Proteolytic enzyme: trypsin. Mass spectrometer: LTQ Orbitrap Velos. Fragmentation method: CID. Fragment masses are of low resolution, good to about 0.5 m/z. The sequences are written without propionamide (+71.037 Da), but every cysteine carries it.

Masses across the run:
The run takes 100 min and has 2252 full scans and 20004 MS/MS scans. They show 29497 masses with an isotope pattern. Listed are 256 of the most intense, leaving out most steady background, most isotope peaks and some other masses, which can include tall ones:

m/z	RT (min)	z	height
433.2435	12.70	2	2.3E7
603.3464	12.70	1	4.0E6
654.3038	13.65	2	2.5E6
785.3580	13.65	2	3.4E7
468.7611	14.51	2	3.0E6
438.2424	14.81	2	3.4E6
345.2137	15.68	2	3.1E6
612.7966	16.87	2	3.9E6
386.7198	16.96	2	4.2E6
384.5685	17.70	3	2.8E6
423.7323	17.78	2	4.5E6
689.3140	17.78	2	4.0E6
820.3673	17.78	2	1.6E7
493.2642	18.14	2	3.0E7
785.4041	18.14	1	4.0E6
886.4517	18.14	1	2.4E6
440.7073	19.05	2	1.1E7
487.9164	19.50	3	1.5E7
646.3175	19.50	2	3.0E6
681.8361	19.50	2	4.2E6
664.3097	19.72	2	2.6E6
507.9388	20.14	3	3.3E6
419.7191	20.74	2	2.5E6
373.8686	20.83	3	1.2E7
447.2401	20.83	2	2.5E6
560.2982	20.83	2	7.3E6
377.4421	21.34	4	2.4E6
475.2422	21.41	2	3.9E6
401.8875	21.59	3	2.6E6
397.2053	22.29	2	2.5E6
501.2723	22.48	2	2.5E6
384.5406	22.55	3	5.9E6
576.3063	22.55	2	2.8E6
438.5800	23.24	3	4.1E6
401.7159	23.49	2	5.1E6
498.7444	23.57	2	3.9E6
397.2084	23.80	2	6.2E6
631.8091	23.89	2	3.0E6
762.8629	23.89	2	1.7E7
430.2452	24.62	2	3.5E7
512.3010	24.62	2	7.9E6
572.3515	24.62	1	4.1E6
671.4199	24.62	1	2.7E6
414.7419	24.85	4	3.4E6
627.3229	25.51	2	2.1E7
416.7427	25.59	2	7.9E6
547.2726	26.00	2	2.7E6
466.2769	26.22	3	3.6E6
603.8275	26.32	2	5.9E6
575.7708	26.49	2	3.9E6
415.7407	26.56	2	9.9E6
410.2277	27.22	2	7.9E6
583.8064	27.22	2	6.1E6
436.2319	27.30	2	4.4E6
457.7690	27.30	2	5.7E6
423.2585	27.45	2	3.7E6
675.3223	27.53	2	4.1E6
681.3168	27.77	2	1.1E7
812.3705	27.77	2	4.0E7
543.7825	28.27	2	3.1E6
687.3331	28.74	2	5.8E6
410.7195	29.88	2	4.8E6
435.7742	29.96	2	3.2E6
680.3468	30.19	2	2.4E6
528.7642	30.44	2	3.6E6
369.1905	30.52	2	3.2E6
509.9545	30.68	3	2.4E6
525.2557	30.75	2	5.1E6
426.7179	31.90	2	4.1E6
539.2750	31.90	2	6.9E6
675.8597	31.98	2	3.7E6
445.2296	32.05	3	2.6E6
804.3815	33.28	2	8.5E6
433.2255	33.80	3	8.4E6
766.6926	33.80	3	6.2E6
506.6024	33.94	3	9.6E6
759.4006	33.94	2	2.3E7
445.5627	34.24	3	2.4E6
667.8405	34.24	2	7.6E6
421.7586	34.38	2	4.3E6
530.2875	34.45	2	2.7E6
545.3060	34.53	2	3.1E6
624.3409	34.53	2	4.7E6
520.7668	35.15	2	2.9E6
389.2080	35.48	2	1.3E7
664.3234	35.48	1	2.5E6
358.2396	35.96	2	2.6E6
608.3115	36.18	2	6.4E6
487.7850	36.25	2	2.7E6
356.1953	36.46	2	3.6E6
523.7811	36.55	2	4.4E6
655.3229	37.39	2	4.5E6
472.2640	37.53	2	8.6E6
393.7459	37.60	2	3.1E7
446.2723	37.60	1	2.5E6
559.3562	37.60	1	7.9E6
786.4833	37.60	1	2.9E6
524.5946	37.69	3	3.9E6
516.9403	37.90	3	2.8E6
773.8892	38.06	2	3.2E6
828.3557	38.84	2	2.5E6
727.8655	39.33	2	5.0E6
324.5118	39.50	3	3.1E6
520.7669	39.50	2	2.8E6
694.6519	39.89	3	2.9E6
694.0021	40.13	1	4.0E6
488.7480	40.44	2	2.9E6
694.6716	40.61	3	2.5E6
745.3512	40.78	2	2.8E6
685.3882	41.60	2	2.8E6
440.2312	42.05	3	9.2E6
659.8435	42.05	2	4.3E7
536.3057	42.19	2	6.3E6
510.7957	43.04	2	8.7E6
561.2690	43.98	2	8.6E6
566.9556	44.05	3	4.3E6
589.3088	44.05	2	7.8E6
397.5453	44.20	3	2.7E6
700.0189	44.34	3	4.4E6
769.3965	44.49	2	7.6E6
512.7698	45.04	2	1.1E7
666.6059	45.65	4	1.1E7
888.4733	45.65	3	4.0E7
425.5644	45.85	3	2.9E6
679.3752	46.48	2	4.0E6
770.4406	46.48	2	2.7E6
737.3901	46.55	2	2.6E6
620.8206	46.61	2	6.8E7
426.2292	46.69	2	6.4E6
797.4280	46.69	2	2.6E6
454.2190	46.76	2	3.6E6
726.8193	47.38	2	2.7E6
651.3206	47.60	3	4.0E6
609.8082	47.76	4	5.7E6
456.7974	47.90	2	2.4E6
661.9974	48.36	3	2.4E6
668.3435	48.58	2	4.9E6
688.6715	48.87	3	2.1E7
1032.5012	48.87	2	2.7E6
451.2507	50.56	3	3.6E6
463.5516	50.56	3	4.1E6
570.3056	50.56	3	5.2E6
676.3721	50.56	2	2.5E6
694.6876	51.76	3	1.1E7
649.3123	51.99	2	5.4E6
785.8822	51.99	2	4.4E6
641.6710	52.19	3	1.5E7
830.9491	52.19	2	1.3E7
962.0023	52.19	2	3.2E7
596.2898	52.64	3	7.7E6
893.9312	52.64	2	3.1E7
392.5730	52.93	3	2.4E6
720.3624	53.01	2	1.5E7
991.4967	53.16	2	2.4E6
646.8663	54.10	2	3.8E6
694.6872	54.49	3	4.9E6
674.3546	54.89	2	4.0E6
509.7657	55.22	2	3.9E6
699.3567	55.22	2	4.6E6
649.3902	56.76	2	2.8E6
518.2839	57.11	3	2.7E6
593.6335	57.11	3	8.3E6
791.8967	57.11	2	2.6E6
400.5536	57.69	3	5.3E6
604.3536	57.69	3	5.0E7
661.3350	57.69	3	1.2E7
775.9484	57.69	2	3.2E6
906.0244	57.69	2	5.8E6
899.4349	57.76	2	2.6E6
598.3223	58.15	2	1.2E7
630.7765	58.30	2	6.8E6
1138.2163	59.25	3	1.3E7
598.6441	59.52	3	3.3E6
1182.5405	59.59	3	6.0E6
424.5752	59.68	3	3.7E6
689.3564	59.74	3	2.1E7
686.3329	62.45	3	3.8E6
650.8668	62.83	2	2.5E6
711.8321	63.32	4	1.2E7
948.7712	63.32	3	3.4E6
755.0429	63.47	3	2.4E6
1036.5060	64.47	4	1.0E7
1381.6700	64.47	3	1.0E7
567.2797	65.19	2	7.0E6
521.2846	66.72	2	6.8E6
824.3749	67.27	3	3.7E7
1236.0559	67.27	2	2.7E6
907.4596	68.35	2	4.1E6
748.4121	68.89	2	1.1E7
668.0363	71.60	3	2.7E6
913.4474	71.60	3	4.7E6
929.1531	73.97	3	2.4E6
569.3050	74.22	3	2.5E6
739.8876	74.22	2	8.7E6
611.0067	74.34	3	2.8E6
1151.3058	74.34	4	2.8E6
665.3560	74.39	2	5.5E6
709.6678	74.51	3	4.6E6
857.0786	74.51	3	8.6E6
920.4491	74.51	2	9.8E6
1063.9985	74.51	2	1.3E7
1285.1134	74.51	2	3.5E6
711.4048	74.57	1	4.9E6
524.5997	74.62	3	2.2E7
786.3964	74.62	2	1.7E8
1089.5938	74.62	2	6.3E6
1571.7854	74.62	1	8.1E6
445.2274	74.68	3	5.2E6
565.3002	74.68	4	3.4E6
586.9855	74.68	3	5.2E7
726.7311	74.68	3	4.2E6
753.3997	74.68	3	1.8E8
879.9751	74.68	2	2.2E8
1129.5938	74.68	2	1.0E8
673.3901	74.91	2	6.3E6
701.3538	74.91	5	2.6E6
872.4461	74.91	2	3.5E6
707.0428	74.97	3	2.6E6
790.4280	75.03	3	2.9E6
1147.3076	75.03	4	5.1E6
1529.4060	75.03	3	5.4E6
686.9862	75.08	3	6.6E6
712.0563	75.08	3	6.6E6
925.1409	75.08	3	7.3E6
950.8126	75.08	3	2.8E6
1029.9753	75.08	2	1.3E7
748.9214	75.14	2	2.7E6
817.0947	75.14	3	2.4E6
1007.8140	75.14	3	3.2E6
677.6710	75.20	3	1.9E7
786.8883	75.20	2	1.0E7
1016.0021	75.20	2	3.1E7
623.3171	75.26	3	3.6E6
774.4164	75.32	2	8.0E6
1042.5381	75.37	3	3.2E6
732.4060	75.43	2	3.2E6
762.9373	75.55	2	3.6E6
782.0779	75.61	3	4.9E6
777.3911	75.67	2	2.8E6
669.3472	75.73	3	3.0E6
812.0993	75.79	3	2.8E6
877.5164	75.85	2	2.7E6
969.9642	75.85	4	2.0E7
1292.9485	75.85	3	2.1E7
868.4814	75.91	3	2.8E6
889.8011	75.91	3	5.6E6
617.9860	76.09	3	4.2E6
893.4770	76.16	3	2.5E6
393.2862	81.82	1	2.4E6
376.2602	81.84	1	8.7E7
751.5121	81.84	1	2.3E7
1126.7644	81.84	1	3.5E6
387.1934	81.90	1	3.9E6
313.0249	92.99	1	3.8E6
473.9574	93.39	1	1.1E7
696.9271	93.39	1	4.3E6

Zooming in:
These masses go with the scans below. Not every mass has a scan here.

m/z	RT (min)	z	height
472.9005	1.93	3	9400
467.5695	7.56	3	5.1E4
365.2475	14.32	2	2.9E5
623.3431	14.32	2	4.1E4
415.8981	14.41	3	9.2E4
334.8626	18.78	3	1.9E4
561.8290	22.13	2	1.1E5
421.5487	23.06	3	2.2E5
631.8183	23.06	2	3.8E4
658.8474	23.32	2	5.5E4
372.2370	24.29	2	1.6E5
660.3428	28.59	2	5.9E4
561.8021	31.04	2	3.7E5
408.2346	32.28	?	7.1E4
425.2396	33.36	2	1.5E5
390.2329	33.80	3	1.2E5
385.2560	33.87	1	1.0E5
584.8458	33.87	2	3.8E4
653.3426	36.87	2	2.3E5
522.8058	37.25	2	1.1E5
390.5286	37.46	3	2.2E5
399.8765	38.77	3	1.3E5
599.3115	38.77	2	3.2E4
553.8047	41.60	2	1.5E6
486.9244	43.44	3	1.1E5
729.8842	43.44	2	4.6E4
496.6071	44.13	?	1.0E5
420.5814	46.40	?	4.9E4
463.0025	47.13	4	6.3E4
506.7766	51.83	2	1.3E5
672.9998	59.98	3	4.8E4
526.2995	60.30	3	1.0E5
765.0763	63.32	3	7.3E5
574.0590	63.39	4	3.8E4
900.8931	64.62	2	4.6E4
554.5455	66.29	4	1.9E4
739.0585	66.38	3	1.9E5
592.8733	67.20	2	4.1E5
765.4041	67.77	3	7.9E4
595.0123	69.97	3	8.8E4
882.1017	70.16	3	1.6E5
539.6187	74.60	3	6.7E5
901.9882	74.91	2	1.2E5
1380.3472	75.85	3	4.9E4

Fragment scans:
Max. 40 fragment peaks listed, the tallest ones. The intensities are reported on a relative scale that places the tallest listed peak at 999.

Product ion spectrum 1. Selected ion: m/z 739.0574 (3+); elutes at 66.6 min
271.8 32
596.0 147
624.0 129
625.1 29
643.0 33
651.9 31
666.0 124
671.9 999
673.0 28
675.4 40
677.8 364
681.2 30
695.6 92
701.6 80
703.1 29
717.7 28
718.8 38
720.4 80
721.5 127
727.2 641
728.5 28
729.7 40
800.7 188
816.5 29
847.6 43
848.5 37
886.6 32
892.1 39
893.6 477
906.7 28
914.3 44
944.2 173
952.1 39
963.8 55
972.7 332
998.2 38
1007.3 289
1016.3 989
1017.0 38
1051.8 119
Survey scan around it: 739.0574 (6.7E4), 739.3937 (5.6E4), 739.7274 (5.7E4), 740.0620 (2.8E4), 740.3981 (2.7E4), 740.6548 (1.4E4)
Identified fragments: 271.8 [y4++], 800.7 [y13++], 893.6 [y14++ +W], 596.0 [y14+++], 944.2 [y15++ +T], 1016.3 [y17++ +SG], 677.8 [y17+++], 1051.8 [y18++ +A], 701.6 [y18+++], 1007.3 [y17-H2O++], 695.6 [y18-H2O+++], 671.9 [y17-H2O+++ or y11++], 972.7 [y16++ or b17++]
Top hit: LASGTWQQIVLVDFDNRPR (0.90)

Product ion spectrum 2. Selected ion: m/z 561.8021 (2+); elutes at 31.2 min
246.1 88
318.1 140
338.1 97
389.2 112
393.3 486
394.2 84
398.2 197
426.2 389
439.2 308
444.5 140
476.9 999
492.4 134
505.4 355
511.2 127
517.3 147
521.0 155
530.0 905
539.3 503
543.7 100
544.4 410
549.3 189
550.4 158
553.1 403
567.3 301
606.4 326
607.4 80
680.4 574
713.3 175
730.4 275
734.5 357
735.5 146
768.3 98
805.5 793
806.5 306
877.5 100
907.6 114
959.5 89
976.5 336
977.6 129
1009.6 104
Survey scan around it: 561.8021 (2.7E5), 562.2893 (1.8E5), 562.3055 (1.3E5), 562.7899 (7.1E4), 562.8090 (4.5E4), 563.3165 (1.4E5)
Identified fragments: 246.1 [y2 +VK], 393.3 [y3 +F], 492.4 [y4 +V], 606.4 [y5 +N], 734.5 [y6 +Q], 805.5 [y7 +A], 476.9 [y8++ +M(ox)], 1009.6 [y9 +G], 505.4 [y9++], 318.1 [b3 +LGM(ox)], 389.2 [b4 +A], 517.3 [b5 +Q], 730.4 [b7 +NV], 877.5 [b8 +F], 976.5 [b9 +V], 713.3 [b7-NH3], 959.5 [b9-NH3], 553.1 [precursor-H2O++], 394.2 [y3 isotope], 607.4 [y5 isotope], 735.5 [y6 isotope], 806.5 [y7 isotope], 977.6 [b9 isotope]
Top hit: LGM(ox)AQNVFVK (0.99)

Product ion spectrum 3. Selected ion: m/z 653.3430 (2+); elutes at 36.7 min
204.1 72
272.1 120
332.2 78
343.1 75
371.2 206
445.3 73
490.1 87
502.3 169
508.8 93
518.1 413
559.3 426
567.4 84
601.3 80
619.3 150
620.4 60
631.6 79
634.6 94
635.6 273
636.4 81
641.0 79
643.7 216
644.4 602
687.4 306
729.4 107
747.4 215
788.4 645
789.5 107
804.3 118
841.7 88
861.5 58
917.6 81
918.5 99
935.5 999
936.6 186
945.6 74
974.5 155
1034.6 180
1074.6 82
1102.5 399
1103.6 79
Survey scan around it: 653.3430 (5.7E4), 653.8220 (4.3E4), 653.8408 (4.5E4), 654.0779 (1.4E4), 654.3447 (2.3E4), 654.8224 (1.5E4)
Identified fragments: none made
Top hit: unassigned

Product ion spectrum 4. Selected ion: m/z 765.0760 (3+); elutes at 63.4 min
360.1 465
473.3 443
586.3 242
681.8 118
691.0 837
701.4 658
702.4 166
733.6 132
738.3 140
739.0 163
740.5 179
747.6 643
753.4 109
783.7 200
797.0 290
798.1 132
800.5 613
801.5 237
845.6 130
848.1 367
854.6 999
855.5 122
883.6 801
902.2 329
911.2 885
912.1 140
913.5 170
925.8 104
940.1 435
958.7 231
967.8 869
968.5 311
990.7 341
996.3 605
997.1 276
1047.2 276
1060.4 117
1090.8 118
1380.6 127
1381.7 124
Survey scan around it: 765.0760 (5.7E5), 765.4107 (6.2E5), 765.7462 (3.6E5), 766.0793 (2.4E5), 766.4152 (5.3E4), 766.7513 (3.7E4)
Identified fragments: 360.1 [y4], 473.3 [y5 +I], 586.3 [y6 +L], 701.4 [y7 +D], 800.5 [y8 +V], 913.5 [y9 +I], 740.5 [y14++], 783.7 [y15++ +S], 848.1 [y16++ +Q], 883.6 [y17++ +A], 940.1 [y18++ +I], 990.7 [y19++ +T], 1047.2 [y20++ +L], 1090.8 [y21++ +S], 1380.6 [b13], 691.0 [b13++], 747.6 [b14++ +I], 797.0 [b15++ +V], 854.6 [b16++ +D], 911.2 [b17++ +L], 967.8 [b18++ +I], 996.3 [b19++ +G], 1060.4 [b21++ +GA], 681.8 [b13-H2O++], 738.3 [b14-H2O++], 845.6 [b16-H2O++], 902.2 [b17-H2O++], 958.7 [b18-H2O++], 702.4 [y7 isotope], 801.5 [y8 isotope], 1381.7 [b13 isotope]
Top hit: ISLTIAQSNHEGEIVDLIGGAR (0.99)

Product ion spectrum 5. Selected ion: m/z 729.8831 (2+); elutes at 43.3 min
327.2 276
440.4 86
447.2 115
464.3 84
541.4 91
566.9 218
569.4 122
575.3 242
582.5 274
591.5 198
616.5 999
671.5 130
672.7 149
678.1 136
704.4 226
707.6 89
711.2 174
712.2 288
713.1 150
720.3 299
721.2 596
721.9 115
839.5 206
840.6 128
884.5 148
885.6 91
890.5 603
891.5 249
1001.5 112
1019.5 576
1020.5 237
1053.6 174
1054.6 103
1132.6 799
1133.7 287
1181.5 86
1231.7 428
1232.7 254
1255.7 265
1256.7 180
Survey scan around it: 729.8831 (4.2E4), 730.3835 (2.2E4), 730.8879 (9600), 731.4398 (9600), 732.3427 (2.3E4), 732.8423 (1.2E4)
Identified fragments: 447.2 [y4], 575.3 [y5 +K], 704.4 [y6 +E], 890.5 [y7 +W], 1019.5 [y8 +E], 1132.6 [y9 +L], 566.9 [y9++], 1231.7 [y10 +V], 616.5 [y10++], 327.2 [b3 +NIV], 440.4 [b4 +L], 569.4 [b5 +E], 884.5 [b7 +WE], 1255.7 [b10 +KNE], 1001.5 [y8-H2O], 541.4 [a5], 721.2 [precursor-H2O++], 885.6 [b7 isotope], 891.5 [y7 isotope], 1020.5 [y8 isotope], 1133.7 [y9 isotope], 1232.7 [y10 isotope], 1256.7 [b10 isotope]
Top hit: NIVLEWEKNEGK (0.99)

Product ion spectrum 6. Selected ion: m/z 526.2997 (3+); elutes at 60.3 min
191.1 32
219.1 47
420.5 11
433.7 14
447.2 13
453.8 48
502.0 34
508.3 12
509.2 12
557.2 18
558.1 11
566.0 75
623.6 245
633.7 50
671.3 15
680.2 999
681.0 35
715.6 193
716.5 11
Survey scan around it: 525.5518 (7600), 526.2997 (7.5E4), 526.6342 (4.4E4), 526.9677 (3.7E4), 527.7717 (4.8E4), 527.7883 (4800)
Identified fragments: 502.0 [y8++], 566.0 [y9++ +Q], 623.6 [y10++ +D], 680.2 [y11++ +L], 453.8 [y11+++], 715.6 [y12++ +A], 219.1 [b2 +FA], 191.1 [a2]
Top hit: FALDQYINLRPVK (0.99)

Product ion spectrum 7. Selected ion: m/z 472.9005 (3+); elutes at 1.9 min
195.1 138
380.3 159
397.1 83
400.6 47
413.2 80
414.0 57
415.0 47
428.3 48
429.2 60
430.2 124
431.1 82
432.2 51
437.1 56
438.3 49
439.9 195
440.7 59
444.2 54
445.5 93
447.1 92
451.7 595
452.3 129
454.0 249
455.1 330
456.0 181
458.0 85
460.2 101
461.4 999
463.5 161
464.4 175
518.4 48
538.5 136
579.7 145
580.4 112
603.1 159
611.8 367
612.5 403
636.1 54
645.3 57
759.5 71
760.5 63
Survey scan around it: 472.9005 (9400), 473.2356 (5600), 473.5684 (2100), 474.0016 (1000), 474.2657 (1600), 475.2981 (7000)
Identified fragments: 518.4 [y5], 759.5 [y8 +PGS], 380.3 [y8++], 444.2 [y9++ +K], 538.5 [y11++ +TS], 611.8 [y12++ +M(ox)], 454.0 [y13+++ +H], 195.1 [b2 +GH], 636.1 [b13++], 413.2 [y4-H2O], 645.3 [y7-NH3]
Top hit: GHM(ox)TSKPGSSVANK (0.99)

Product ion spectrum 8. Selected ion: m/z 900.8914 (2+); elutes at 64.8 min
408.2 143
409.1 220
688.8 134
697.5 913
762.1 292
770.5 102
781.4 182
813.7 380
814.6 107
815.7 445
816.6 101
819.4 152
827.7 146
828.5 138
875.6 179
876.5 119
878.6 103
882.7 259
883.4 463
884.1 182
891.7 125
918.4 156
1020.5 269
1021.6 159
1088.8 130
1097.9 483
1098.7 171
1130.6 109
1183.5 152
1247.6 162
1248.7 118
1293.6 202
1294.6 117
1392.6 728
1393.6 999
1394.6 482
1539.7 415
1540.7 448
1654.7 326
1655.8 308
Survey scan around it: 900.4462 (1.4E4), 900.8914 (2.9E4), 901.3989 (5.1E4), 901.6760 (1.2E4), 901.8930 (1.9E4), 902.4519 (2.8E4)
Identified fragments: 409.1 [y3 +FDQ], 883.4 [y7], 1020.5 [y8 +H], 1183.5 [y9 +Y], 1393.6 [y11 +PL], 697.5 [y11++], 762.1 [y12++ +E], 408.2 [b3 +DYE], 781.4 [b6 +PLY], 918.4 [b7 +H], 1130.6 [b9 +PD], 1293.6 [b10 +Y], 1392.6 [b11 +V], 1539.7 [b12 +F], 770.5 [b12++], 1654.7 [b13 +D], 891.7 [precursor-H2O++], 1021.6 [y8 isotope], 1294.6 [b10 isotope], 1394.6 [y11 isotope], 1540.7 [b12 isotope], 1655.8 [b13 isotope]
Top hit: DYEPLYHPDYVFDQ (0.99)

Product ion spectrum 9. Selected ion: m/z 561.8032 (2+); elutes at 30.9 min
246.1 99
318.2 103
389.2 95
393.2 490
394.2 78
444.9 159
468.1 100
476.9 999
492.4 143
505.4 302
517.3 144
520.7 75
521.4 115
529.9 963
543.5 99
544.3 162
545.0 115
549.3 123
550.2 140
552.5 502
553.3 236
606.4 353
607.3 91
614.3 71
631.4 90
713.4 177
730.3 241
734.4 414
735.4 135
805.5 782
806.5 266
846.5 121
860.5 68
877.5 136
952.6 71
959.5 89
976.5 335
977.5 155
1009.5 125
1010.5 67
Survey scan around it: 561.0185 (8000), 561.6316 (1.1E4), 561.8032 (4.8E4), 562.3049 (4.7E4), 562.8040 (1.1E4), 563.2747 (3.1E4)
The same precursor as scan 2 and at about the same time. Shared peaks include that scan's y3, y4, y5, y6, y7, y8++, y9 and y9++.
Identified fragments: 246.1 [y2 +VK], 393.2 [y3 +F], 492.4 [y4 +V], 606.4 [y5 +N], 734.4 [y6 +Q], 805.5 [y7 +A], 952.6 [y8 +M(ox)], 476.9 [y8++], 1009.5 [y9 +G], 505.4 [y9++], 318.2 [b3 +LGM(ox)], 389.2 [b4 +A], 517.3 [b5 +Q], 631.4 [b6 +N], 730.3 [b7 +V], 877.5 [b8 +F], 976.5 [b9 +V], 614.3 [b6-NH3], 713.4 [b7-NH3], 860.5 [b8-NH3], 959.5 [b9-NH3], 552.5 [precursor-H2O++], 394.2 [y3 isotope], 607.3 [y5 isotope], 735.4 [y6 isotope], 806.5 [y7 isotope], 977.5 [b9 isotope], 1010.5 [y9 isotope]
Top hit: LGM(ox)AQNVFVK (0.99)

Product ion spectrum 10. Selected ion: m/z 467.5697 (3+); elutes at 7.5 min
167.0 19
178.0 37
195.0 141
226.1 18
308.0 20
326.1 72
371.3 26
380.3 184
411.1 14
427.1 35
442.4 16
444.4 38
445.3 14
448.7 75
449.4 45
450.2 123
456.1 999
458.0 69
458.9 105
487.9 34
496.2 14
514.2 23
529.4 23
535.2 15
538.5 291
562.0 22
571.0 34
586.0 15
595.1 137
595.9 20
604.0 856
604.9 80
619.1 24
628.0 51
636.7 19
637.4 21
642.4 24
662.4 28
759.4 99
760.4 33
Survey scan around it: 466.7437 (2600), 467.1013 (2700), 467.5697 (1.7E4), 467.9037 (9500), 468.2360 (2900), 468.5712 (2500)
Against scan 7, the neutral mass is about 15.99 Da lighter. The peaks in common include that scan's b2, y8, y8++, y9++ and y11++. Moved by the same mass, divided by the ion's charge: that scan's b13++ to 628.0, y12++ to 604.0.
Identified fragments: 662.4 [y7], 759.4 [y8 +P], 380.3 [y8++], 444.4 [y9++ +K], 487.9 [y10++ +S], 538.5 [y11++ +T], 604.0 [y12++ +M], 195.0 [b2 +GH], 326.1 [b3 +M], 427.1 [b4 +T], 514.2 [b5 +S], 642.4 [b6 +K], 571.0 [b12++], 628.0 [b13++ +N], 595.1 [y12-H2O++], 308.0 [b3-H2O], 760.4 [y8 isotope]
Top hit: GHMTSKPGSSVANK (0.99)

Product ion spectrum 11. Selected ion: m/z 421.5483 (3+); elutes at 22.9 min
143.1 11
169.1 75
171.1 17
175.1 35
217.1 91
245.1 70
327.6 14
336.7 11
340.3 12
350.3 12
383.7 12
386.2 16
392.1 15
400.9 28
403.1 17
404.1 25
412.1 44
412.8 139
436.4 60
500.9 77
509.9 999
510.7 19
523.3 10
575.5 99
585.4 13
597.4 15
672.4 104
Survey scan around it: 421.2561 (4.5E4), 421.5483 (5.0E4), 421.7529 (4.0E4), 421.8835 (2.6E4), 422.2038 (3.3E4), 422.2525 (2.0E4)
Identified fragments: 175.1 [y1 +R], 400.9 [y7++], 509.9 [y9++ +FA], 575.5 [y10++ +M], 245.1 [b2 +LM], 217.1 [a2]
Top hit: LMFATSHTQAR (0.99)

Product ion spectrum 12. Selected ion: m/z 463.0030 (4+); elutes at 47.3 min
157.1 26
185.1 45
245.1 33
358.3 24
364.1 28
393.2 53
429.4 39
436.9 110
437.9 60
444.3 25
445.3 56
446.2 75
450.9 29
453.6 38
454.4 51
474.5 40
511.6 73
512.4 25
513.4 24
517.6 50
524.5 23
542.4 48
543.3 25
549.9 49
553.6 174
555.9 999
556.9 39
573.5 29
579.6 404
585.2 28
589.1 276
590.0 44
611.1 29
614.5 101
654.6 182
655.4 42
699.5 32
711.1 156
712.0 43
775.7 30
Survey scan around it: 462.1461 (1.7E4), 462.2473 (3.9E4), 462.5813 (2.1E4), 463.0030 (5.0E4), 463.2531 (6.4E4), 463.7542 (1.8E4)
Identified fragments: 553.6 [y11++], 589.1 [y12++ +A], 654.6 [y13++ +M], 436.9 [y13+++], 711.1 [y14++ +I], 775.7 [y15++ +E], 555.9 [y16+++ +D], 579.6 [y17+++ +A], 185.1 [b2 +LA], 429.4 [b4 +DE], 542.4 [b5 +I], 699.5 [y7-NH3]
Top hit: LADEIMAGFKGEGAAIKK (0.99)

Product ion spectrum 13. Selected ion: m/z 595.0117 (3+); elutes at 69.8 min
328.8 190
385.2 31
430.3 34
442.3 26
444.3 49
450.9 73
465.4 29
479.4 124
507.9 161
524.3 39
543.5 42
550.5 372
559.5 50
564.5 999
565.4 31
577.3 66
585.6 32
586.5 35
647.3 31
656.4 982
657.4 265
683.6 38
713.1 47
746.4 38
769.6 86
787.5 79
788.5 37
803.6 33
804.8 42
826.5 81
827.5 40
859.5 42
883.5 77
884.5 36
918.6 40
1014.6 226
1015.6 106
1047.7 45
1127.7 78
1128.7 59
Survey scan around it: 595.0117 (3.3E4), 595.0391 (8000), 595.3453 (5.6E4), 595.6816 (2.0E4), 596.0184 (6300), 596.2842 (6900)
Identified fragments: 430.3 [y4], 559.5 [y5 +E], 656.4 [y6 +P], 328.8 [y6++], 826.5 [y8 +GI], 883.5 [y9 +G], 787.5 [b7], 450.9 [b8++ +L], 479.4 [b9++ +G], 1014.6 [b10 +G], 507.9 [b10++], 1127.7 [b11 +I], 564.5 [b11++], 713.1 [b14++ +PEA], 769.6 [b15++ or y7], 657.4 [y6 isotope], 788.5 [b7 isotope], 827.5 [y8 isotope], 884.5 [y9 isotope], 1015.6 [b10 isotope], 1128.7 [b11 isotope]
Top hit: RGAILFELGGIPEALAR (0.99)

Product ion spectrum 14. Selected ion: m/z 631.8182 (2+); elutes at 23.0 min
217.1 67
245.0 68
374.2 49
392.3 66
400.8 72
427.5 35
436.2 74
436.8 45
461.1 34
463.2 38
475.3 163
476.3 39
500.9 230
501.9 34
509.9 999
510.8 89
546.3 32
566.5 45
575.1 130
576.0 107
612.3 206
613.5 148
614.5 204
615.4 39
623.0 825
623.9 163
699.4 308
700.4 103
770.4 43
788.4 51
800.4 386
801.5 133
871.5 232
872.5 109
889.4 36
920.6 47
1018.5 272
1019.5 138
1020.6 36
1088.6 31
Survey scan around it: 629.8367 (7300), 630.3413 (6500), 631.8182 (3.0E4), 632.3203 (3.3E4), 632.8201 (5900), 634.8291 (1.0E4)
The same neutral mass as scan 11, at another charge and at about the same time. The peaks in common include scan 11's y7++, y9++ and y10++.
Identified fragments: 475.3 [y4], 612.3 [y5 +H], 699.4 [y6 +S], 800.4 [y7 +T], 400.8 [y7++], 871.5 [y8 +A], 1018.5 [y9 +F], 509.9 [y9++], 575.1 [y10++ +M], 392.3 [b3 +LMF], 463.2 [b4 +A], 788.4 [b7 +TSH], 889.4 [b8 +T], 1088.6 [b10 +QA], 546.3 [b5-H2O], 770.4 [b7-H2O], 217.1 [a2], 500.9 [y9-H2O++ or b9-NH3++], 623.0 [precursor-H2O++], 476.3 [y4 isotope], 700.4 [y6 isotope], 801.5 [y7 isotope], 872.5 [y8 isotope], 1019.5 [y9 isotope]
Top hit: LMFATSHTQAR (0.99)

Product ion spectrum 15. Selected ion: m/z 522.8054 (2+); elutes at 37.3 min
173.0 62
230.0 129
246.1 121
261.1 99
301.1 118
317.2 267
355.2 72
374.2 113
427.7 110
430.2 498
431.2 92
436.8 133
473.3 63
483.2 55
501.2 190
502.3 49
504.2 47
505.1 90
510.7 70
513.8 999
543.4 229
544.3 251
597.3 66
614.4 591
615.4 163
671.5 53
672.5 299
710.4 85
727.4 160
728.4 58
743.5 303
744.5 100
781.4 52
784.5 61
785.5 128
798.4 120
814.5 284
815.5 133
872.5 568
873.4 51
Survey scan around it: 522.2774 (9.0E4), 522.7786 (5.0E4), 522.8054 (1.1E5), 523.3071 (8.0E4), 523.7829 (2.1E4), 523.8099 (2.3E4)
Identified fragments: 261.1 [y3 +GGK], 374.2 [y4 +I], 473.3 [y5 +V], 544.3 [y6 +A], 672.5 [y7 +Q], 785.5 [y8 +L], 872.5 [y9 +S], 436.8 [y9++], 173.0 [b2 +TA], 501.2 [b5 +SLQ], 671.5 [b7 +AV], 784.5 [b8 +I], 427.7 [y9-H2O++], 355.2 [b4-H2O], 483.2 [b5-H2O], 513.8 [precursor-H2O++], 502.3 [b5 isotope], 873.4 [y9 isotope]
Top hit: TASLQAVIGGK (0.99)

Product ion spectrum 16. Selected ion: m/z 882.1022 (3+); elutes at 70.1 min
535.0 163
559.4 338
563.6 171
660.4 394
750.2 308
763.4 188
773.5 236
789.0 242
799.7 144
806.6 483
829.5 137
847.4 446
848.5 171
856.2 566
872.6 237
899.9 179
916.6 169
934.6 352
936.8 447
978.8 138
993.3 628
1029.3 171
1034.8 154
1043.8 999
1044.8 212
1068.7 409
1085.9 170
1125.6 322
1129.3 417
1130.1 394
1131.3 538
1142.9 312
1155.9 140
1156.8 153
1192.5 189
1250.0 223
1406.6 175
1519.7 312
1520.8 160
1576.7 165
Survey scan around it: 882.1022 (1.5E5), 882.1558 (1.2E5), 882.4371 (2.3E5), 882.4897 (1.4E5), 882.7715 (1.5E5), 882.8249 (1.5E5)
Identified fragments: 559.4 [y4], 660.4 [y5 +T], 773.5 [y6 +L], 872.6 [y7 +V], 1068.7 [y9 +PV], 535.0 [y9++], 1125.6 [y10 +G], 563.6 [y10++], 763.4 [b8], 1406.6 [b15], 1519.7 [b16 +I], 1576.7 [b17 +G], 789.0 [b17++], 936.8 [b20++ +PVV], 993.3 [b21++ +L], 1043.8 [b22++ +T], 1156.8 [b24++ +PE], 1250.0 [b25++ +W], 1034.8 [b22-H2O++], 1520.8 [b16 isotope]
Top hit: MGGISGPYPDSDTAGIGPVVLTPEWK (0.90)

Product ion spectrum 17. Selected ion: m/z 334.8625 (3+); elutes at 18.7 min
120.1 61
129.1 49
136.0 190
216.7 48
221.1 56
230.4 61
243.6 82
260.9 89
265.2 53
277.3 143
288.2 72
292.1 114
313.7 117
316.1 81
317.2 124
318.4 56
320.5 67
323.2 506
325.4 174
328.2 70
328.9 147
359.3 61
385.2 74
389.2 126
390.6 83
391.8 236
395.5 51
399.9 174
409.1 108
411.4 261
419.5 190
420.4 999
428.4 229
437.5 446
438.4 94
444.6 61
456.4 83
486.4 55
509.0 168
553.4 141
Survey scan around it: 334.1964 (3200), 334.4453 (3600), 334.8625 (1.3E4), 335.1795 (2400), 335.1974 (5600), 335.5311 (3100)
Identified fragments: 486.4 [y4], 243.6 [y4++], 399.9 [y7++ +SPK], 428.4 [y8++ +G], 292.1 [b3 +FGS], 389.2 [y3 or b4], 328.9 [precursor-H2O+++]
Top hit: FGSPKPLTR (0.98)

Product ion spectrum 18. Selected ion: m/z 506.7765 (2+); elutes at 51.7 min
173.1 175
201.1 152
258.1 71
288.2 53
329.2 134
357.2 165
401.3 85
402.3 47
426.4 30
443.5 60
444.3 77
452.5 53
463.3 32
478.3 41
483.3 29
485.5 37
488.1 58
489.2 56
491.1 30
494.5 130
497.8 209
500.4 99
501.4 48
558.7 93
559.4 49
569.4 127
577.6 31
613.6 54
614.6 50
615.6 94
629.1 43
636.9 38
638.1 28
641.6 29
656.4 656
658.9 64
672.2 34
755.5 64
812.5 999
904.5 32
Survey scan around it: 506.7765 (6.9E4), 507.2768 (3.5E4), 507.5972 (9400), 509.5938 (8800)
Identified fragments: 569.4 [y5], 656.4 [y6 +S], 755.5 [y7 +V], 812.5 [y8 +G], 463.3 [y9++ +L], 201.1 [b2 +SL], 258.1 [b3 +G], 357.2 [b4 +V], 444.3 [b5 +S], 494.5 [y4-H2O], 426.4 [b5-H2O], 483.3 [b6-H2O], 173.1 [a2], 497.8 [precursor-H2O++]
Top hit: SLGVSGFFAK (0.99)

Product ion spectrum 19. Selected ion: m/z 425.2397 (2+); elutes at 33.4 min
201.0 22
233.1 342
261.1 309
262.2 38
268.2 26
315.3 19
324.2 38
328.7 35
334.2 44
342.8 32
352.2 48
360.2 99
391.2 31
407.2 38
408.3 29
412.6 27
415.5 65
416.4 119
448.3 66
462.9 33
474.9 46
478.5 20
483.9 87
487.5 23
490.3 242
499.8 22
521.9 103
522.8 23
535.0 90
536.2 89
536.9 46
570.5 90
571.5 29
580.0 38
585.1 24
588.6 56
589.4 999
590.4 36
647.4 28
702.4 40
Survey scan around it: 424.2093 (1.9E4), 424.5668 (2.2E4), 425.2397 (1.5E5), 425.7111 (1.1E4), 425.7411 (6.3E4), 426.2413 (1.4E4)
Identified fragments: 262.2 [y2 +DK], 391.2 [y3 +E], 490.3 [y4 +V], 589.4 [y5 +V], 702.4 [y6 +L], 261.1 [b2 +FL], 360.2 [b3 +V], 570.5 [b5-H2O], 233.1 [a2], 416.4 [precursor-H2O++], 571.5 [b5-H2O isotope], 590.4 [y5 isotope]
Top hit: FLVVEDK (0.99)

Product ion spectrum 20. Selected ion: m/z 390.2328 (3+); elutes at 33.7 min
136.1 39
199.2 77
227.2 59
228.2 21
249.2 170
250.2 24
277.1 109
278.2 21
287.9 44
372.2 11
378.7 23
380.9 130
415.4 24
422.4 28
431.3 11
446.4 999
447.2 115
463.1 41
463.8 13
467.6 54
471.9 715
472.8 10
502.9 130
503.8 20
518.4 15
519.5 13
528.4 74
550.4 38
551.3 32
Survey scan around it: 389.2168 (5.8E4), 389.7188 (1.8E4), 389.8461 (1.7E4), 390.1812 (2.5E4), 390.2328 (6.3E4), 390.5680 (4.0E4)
Identified fragments: 415.4 [y7++], 277.1 [y7+++], 471.9 [y8++ +I], 528.4 [y9++ +I], 227.2 [b2 +LI], 502.9 [b9-H2O++], 199.2 [a2]
Top hit: LIINHFVANK (0.90)

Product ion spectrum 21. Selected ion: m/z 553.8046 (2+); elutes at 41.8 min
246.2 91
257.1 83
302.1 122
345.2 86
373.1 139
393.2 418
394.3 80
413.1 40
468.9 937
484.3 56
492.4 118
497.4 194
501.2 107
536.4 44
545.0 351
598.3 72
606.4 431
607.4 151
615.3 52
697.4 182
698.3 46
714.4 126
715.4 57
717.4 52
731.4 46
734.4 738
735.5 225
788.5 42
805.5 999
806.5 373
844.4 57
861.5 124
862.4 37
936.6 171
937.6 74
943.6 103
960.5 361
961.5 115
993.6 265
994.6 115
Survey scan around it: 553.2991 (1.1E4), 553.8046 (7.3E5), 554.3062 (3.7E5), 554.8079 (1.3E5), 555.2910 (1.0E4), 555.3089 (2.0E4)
Compared with scan 2, the neutral mass is about 15.99 Da lighter. Recurring here: that scan's y2, y3, y4, y5, y6 and y7. Shifted by that mass: scan 2's b3 to 302.1, b4 to 373.1, b5 to 501.2, b7 to 714.4, b8 to 861.5.
Identified fragments: 246.2 [y2 +VK], 393.2 [y3 +F], 492.4 [y4 +V], 606.4 [y5 +N], 734.4 [y6 +Q], 805.5 [y7 +A], 936.6 [y8 +M], 468.9 [y8++], 993.6 [y9 +G], 497.4 [y9++], 302.1 [b3 +LGM], 373.1 [b4 +A], 501.2 [b5 +Q], 615.3 [b6 +N], 714.4 [b7 +V], 861.5 [b8 +F], 960.5 [b9 +V], 717.4 [y6-NH3], 788.5 [y7-NH3], 484.3 [b5-NH3], 598.3 [b6-NH3], 697.4 [b7-NH3], 844.4 [b8-NH3], 943.6 [b9-NH3], 345.2 [a4], 545.0 [precursor-H2O++], 394.3 [y3 isotope], 607.4 [y5 isotope], 698.3 [b7-NH3 isotope], 715.4 [b7 isotope], 735.5 [y6 isotope], 806.5 [y7 isotope], 862.4 [b8 isotope], 937.6 [y8 isotope], 961.5 [b9 isotope], 994.6 [y9 isotope]
Top hit: LGMAQNVFVK (0.99)

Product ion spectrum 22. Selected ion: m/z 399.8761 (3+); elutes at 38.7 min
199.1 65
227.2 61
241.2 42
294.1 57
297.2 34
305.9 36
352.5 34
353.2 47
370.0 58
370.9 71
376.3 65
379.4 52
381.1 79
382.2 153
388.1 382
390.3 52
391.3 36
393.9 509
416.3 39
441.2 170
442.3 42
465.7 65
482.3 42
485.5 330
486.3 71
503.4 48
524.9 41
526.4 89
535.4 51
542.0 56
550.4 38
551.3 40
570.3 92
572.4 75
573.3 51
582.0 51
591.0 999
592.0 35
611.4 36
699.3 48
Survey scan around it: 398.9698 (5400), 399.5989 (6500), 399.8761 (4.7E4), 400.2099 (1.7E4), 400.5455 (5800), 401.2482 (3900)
Identified fragments: 294.1 [y2 +FK], 441.2 [y3 +F], 570.3 [y4 +E], 699.3 [y5 +E], 535.4 [y8++ +KLE], 353.2 [b3-NH3], 526.4 [b8++ or y8-H2O++], 393.9 [precursor-H2O+++], 442.3 [y3 isotope]
Top hit: QKLEEEFFK (0.99)

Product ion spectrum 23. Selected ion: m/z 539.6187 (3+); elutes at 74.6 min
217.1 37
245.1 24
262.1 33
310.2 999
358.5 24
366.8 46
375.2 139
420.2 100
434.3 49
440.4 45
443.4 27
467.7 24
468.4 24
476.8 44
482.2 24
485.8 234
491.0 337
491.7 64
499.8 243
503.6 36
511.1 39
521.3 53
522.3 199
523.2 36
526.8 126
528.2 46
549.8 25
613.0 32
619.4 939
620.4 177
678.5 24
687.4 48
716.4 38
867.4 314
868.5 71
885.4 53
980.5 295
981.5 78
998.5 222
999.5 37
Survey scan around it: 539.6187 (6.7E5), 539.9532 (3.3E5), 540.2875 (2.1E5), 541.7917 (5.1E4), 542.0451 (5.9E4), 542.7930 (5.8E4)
Identified fragments: 262.1 [y2 +SR], 375.2 [y3 +L], 522.3 [y4 +F], 619.4 [y5 +P], 310.2 [y5++], 366.8 [y6++ +L], 687.4 [y11++], 885.4 [b7], 443.4 [b7++], 998.5 [b8 +L], 499.8 [b8++], 245.1 [y2-NH3], 867.4 [b7-H2O], 434.3 [b7-H2O++], 980.5 [b8-H2O], 523.2 [y4 isotope], 620.4 [y5 isotope], 868.5 [b7-H2O isotope], 999.5 [b8 isotope]
Top hit: ENLLHDYLPFLSR (0.99)

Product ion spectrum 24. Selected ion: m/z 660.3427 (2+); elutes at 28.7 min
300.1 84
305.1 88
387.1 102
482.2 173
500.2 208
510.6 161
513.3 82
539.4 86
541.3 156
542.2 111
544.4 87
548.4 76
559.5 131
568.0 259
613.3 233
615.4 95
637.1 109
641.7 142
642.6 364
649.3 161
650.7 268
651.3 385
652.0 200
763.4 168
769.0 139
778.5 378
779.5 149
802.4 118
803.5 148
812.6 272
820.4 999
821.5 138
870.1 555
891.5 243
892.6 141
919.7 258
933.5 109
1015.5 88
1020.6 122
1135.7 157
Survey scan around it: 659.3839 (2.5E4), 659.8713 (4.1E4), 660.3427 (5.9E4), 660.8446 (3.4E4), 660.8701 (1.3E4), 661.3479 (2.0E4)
Identified fragments: 305.1 [y3 +TGK], 548.4 [y6 +TAA], 649.3 [y7 +T], 763.4 [y8 +N], 820.4 [y9 +G], 933.5 [y10 +L], 1020.6 [y11 +S], 1135.7 [y12 +D], 300.1 [b3 +ALD], 387.1 [b4 +S], 500.2 [b5 +L], 1015.5 [b11], 482.2 [b5-H2O], 539.4 [b6-H2O], 651.3 [precursor-H2O++], 821.5 [y9 isotope]
Top hit: ALDSLGNTTAATGK (0.99)

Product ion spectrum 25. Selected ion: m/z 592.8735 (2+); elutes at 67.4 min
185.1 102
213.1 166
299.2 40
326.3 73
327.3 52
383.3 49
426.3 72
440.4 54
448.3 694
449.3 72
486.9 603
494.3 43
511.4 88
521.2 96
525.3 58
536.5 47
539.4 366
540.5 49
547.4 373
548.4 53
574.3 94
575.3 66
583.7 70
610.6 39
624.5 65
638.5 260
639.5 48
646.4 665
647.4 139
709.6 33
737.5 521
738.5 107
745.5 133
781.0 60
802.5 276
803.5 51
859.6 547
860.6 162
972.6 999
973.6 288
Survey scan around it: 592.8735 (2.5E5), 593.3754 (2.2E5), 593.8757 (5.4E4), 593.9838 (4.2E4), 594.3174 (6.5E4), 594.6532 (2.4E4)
Identified fragments: 448.3 [y4], 547.4 [y5 +V], 646.4 [y6 +V], 745.5 [y7 +V], 802.5 [y8 +G], 859.6 [y9 +G], 972.6 [y10 +L], 486.9 [y10++], 536.5 [y11++ +V], 213.1 [b2 +LV], 326.3 [b3 +L], 383.3 [b4 +G], 440.4 [b5 +G], 539.4 [b6 +V], 638.5 [b7 +V], 737.5 [b8 +V], 185.1 [a2], 511.4 [a6], 709.6 [a8], 449.3 [y4 isotope], 540.5 [b6 isotope], 548.4 [y5 isotope], 639.5 [b7 isotope], 647.4 [y6 isotope], 738.5 [b8 isotope], 803.5 [y8 isotope], 860.6 [y9 isotope], 973.6 [y10 isotope]
Top hit: LVLGGVVVPFGK (0.99)

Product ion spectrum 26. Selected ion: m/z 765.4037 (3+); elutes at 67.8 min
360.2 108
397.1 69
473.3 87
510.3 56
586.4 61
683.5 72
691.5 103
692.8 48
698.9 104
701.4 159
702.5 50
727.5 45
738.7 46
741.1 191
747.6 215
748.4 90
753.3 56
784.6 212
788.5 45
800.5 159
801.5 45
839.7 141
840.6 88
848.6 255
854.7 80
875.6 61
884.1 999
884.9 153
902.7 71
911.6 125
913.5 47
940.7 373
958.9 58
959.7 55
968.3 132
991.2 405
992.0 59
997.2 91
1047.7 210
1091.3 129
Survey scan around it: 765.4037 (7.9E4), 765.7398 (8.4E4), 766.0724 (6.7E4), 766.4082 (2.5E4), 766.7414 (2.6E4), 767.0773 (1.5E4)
Compared with scan 4, this peptide measures about 0.98 Da heavier. The peaks in common include scan 4's y4, y5, y6, y7, y8 and y9.
Identified fragments: 360.2 [y4], 473.3 [y5 +I], 586.4 [y6 +L], 701.4 [y7 +D], 800.5 [y8 +V], 913.5 [y9 +I], 741.1 [y14++], 784.6 [y15++ +S], 848.6 [y16++ +Q], 884.1 [y17++ +A], 940.7 [y18++ +I], 991.2 [y19++ +T], 1047.7 [y20++ +L], 698.9 [y20+++], 1091.3 [y21++ +S], 727.5 [b7], 691.5 [b13++], 968.3 [b18++], 397.1 [b4-H2O], 510.3 [b5-H2O], 788.5 [b15-H2O++], 911.6 [b17++ or b9-H2O], 702.5 [y7 isotope], 801.5 [y8 isotope]
Top hit: ISLTIAQSN(deam)HEGEIVDLIGGAR (0.95)

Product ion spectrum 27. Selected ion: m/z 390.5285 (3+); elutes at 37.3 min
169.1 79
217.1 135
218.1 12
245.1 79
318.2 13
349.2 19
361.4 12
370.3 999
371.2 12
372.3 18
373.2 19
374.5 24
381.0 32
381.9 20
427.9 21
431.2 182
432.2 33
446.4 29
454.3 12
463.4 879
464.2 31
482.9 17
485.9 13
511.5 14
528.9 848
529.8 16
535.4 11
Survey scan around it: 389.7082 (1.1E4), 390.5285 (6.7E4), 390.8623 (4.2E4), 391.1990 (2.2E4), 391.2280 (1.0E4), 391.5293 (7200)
Identified fragments: 370.3 [y6++], 427.9 [y7++ +D], 463.4 [y8++ +A], 528.9 [y9++ +M], 245.1 [b2 +IM], 431.2 [b4 +AD], 217.1 [a2], 432.2 [b4 isotope]
Top hit: IMADFKDAMK (0.99)

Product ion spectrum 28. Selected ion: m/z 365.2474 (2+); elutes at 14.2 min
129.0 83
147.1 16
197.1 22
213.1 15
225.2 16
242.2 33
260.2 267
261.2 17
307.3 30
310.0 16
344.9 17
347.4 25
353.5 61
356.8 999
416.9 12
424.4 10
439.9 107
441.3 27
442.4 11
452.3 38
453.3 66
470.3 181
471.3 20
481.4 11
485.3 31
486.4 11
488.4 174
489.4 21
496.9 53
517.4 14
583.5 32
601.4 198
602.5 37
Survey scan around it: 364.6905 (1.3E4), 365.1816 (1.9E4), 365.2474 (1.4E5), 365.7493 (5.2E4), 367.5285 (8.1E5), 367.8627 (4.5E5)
Identified fragments: none made
Top hit: not identified

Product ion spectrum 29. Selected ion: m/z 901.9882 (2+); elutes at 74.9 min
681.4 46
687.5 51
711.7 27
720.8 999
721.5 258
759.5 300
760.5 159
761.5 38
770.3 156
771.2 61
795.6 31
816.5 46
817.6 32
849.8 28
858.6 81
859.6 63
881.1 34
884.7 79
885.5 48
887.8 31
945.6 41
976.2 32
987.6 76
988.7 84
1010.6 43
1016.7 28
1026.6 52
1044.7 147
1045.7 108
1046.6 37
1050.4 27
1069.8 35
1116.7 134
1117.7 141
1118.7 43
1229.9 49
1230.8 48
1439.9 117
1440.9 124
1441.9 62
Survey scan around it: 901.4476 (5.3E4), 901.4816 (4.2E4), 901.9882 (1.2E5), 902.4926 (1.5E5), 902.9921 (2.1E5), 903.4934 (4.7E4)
Identified fragments: 759.5 [y7], 858.6 [y8 +V], 987.6 [y9 +E], 1116.7 [y10 +E], 1229.9 [y11 +L], 1439.9 [y13 +PL], 720.8 [y13++], 770.3 [y14++ +V], 687.5 [b6], 816.5 [b7 +E], 945.6 [b8 +E], 1044.7 [b9 +V], 1026.6 [b9-H2O], 1016.7 [a9], 760.5 [y7 isotope], 1045.7 [b9 isotope], 1440.9 [y13 isotope]
Top hit: TYVPLLEEVPMSLVGR (0.90)

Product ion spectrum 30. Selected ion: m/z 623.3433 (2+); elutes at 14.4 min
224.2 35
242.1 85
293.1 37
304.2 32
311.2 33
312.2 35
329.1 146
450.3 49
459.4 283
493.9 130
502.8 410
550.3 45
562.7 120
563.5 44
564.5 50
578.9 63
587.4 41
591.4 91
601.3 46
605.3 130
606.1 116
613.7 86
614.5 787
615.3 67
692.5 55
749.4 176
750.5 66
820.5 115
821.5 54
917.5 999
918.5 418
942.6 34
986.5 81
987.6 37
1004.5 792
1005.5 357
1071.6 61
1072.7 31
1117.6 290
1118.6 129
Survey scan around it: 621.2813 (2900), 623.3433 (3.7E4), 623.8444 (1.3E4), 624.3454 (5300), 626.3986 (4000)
Identified fragments: 304.2 [y2 +ER], 591.4 [y5 +STV], 692.5 [y6 +T], 749.4 [y7 +G], 820.5 [y8 +A], 917.5 [y9 +P], 459.4 [y9++], 1004.5 [y10 +S], 502.8 [y10++], 1117.6 [y11 +L], 242.1 [b2 +KL], 329.1 [b3 +S], 942.6 [b10], 1071.6 [b11 +E], 450.3 [y9-H2O++], 986.5 [y10-H2O], 493.9 [y10-H2O++], 550.3 [y11-H2O++], 224.2 [b2-H2O], 311.2 [b3-H2O], 312.2 [b3-NH3], 614.5 [precursor-H2O++], 750.5 [y7 isotope], 821.5 [y8 isotope], 918.5 [y9 isotope], 1005.5 [y10 isotope], 1072.7 [b11 isotope], 1118.6 [y11 isotope]
Top hit: KLSPAGTSTVER (0.99)

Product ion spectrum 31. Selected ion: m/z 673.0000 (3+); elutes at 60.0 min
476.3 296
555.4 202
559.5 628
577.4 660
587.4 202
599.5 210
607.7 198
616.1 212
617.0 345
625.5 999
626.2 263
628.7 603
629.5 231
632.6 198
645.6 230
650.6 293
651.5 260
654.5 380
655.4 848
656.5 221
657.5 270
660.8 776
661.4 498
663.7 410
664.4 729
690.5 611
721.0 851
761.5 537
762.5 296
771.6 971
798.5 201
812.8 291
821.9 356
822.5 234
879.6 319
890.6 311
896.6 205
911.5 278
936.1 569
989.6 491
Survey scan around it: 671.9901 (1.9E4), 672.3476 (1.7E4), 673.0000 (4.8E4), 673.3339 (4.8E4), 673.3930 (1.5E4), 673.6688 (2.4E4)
Identified fragments: 476.3 [y4], 577.4 [y5 +T], 690.5 [y6 +I], 761.5 [y7 +A], 890.6 [y8 +E], 798.5 [b6], 911.5 [b7 +L], 664.4 [b11++], 721.0 [b12++ +I], 771.6 [b13++ +T], 821.9 [b14++ +T], 879.6 [b15++ +D], 555.4 [b9-H2O++], 762.5 [y7 isotope]
Top hit: M(ox)KIM(ox)DFLSEEAITTDLK (0.99)

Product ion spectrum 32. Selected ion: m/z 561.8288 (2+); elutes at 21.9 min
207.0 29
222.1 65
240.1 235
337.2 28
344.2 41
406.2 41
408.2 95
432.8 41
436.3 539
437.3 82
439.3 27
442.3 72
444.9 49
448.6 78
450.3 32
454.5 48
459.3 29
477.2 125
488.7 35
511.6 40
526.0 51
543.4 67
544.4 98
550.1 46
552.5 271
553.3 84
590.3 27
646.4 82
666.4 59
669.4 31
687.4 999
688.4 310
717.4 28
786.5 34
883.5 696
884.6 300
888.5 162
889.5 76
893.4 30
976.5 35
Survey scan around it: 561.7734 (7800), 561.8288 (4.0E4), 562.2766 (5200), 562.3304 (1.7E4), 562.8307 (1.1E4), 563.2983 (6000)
Identified fragments: 406.2 [y4], 477.2 [y5 +A], 590.3 [y6 +I], 687.4 [y7 +P], 344.2 [y7++], 786.5 [y8 +V], 883.5 [y9 +P], 442.3 [y9++], 240.1 [b2 +(pyro)-QK], 337.2 [b3 +P], 436.3 [b4 +V], 646.4 [b6 +PI], 717.4 [b7 +A], 976.5 [b10 +TAS], 459.3 [y5-H2O], 669.4 [y7-H2O], 222.1 [b2-H2O], 408.2 [a4], 437.3 [b4 isotope], 688.4 [y7 isotope], 884.6 [y9 isotope]
Top hit: (pyro)-QKPVPIATASK (0.99)

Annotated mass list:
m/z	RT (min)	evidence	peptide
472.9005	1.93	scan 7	GHM(ox)TSKPGSSVANK
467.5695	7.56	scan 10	GHMTSKPGSSVANK
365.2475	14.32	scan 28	unassigned
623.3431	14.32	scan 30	KLSPAGTSTVER
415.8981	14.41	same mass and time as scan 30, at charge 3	KLSPAGTSTVER
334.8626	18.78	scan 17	FGSPKPLTR
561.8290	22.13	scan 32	(pyro)-QKPVPIATASK
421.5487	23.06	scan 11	LMFATSHTQAR
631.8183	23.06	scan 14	LMFATSHTQAR
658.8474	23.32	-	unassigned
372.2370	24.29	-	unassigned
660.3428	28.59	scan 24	ALDSLGNTTAATGK
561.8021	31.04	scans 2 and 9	LGM(ox)AQNVFVK
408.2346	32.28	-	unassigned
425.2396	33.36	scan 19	FLVVEDK
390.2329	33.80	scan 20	LIINHFVANK
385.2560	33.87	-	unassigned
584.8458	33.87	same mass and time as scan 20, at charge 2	LIINHFVANK
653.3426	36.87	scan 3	unassigned
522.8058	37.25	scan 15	TASLQAVIGGK
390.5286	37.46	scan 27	IMADFKDAMK
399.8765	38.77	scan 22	QKLEEEFFK
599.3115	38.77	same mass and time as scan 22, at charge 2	QKLEEEFFK
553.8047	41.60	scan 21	LGMAQNVFVK
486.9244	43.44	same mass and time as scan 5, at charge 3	NIVLEWEKNEGK
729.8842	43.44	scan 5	NIVLEWEKNEGK
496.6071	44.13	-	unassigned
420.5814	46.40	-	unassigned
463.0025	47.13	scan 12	LADEIMAGFKGEGAAIKK
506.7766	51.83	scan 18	SLGVSGFFAK
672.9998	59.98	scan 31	M(ox)KIM(ox)DFLSEEAITTDLK
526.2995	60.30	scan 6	FALDQYINLRPVK
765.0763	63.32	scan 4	ISLTIAQSNHEGEIVDLIGGAR
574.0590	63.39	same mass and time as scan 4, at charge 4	ISLTIAQSNHEGEIVDLIGGAR
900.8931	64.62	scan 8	DYEPLYHPDYVFDQ
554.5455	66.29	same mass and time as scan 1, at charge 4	LASGTWQQIVLVDFDNRPR
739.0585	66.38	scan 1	LASGTWQQIVLVDFDNRPR
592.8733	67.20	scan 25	LVLGGVVVPFGK
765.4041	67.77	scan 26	ISLTIAQSN(deam)HEGEIVDLIGGAR
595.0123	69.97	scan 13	RGAILFELGGIPEALAR
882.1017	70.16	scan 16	MGGISGPYPDSDTAGIGPVVLTPEWK
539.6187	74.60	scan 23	ENLLHDYLPFLSR
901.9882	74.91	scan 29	TYVPLLEEVPMSLVGR
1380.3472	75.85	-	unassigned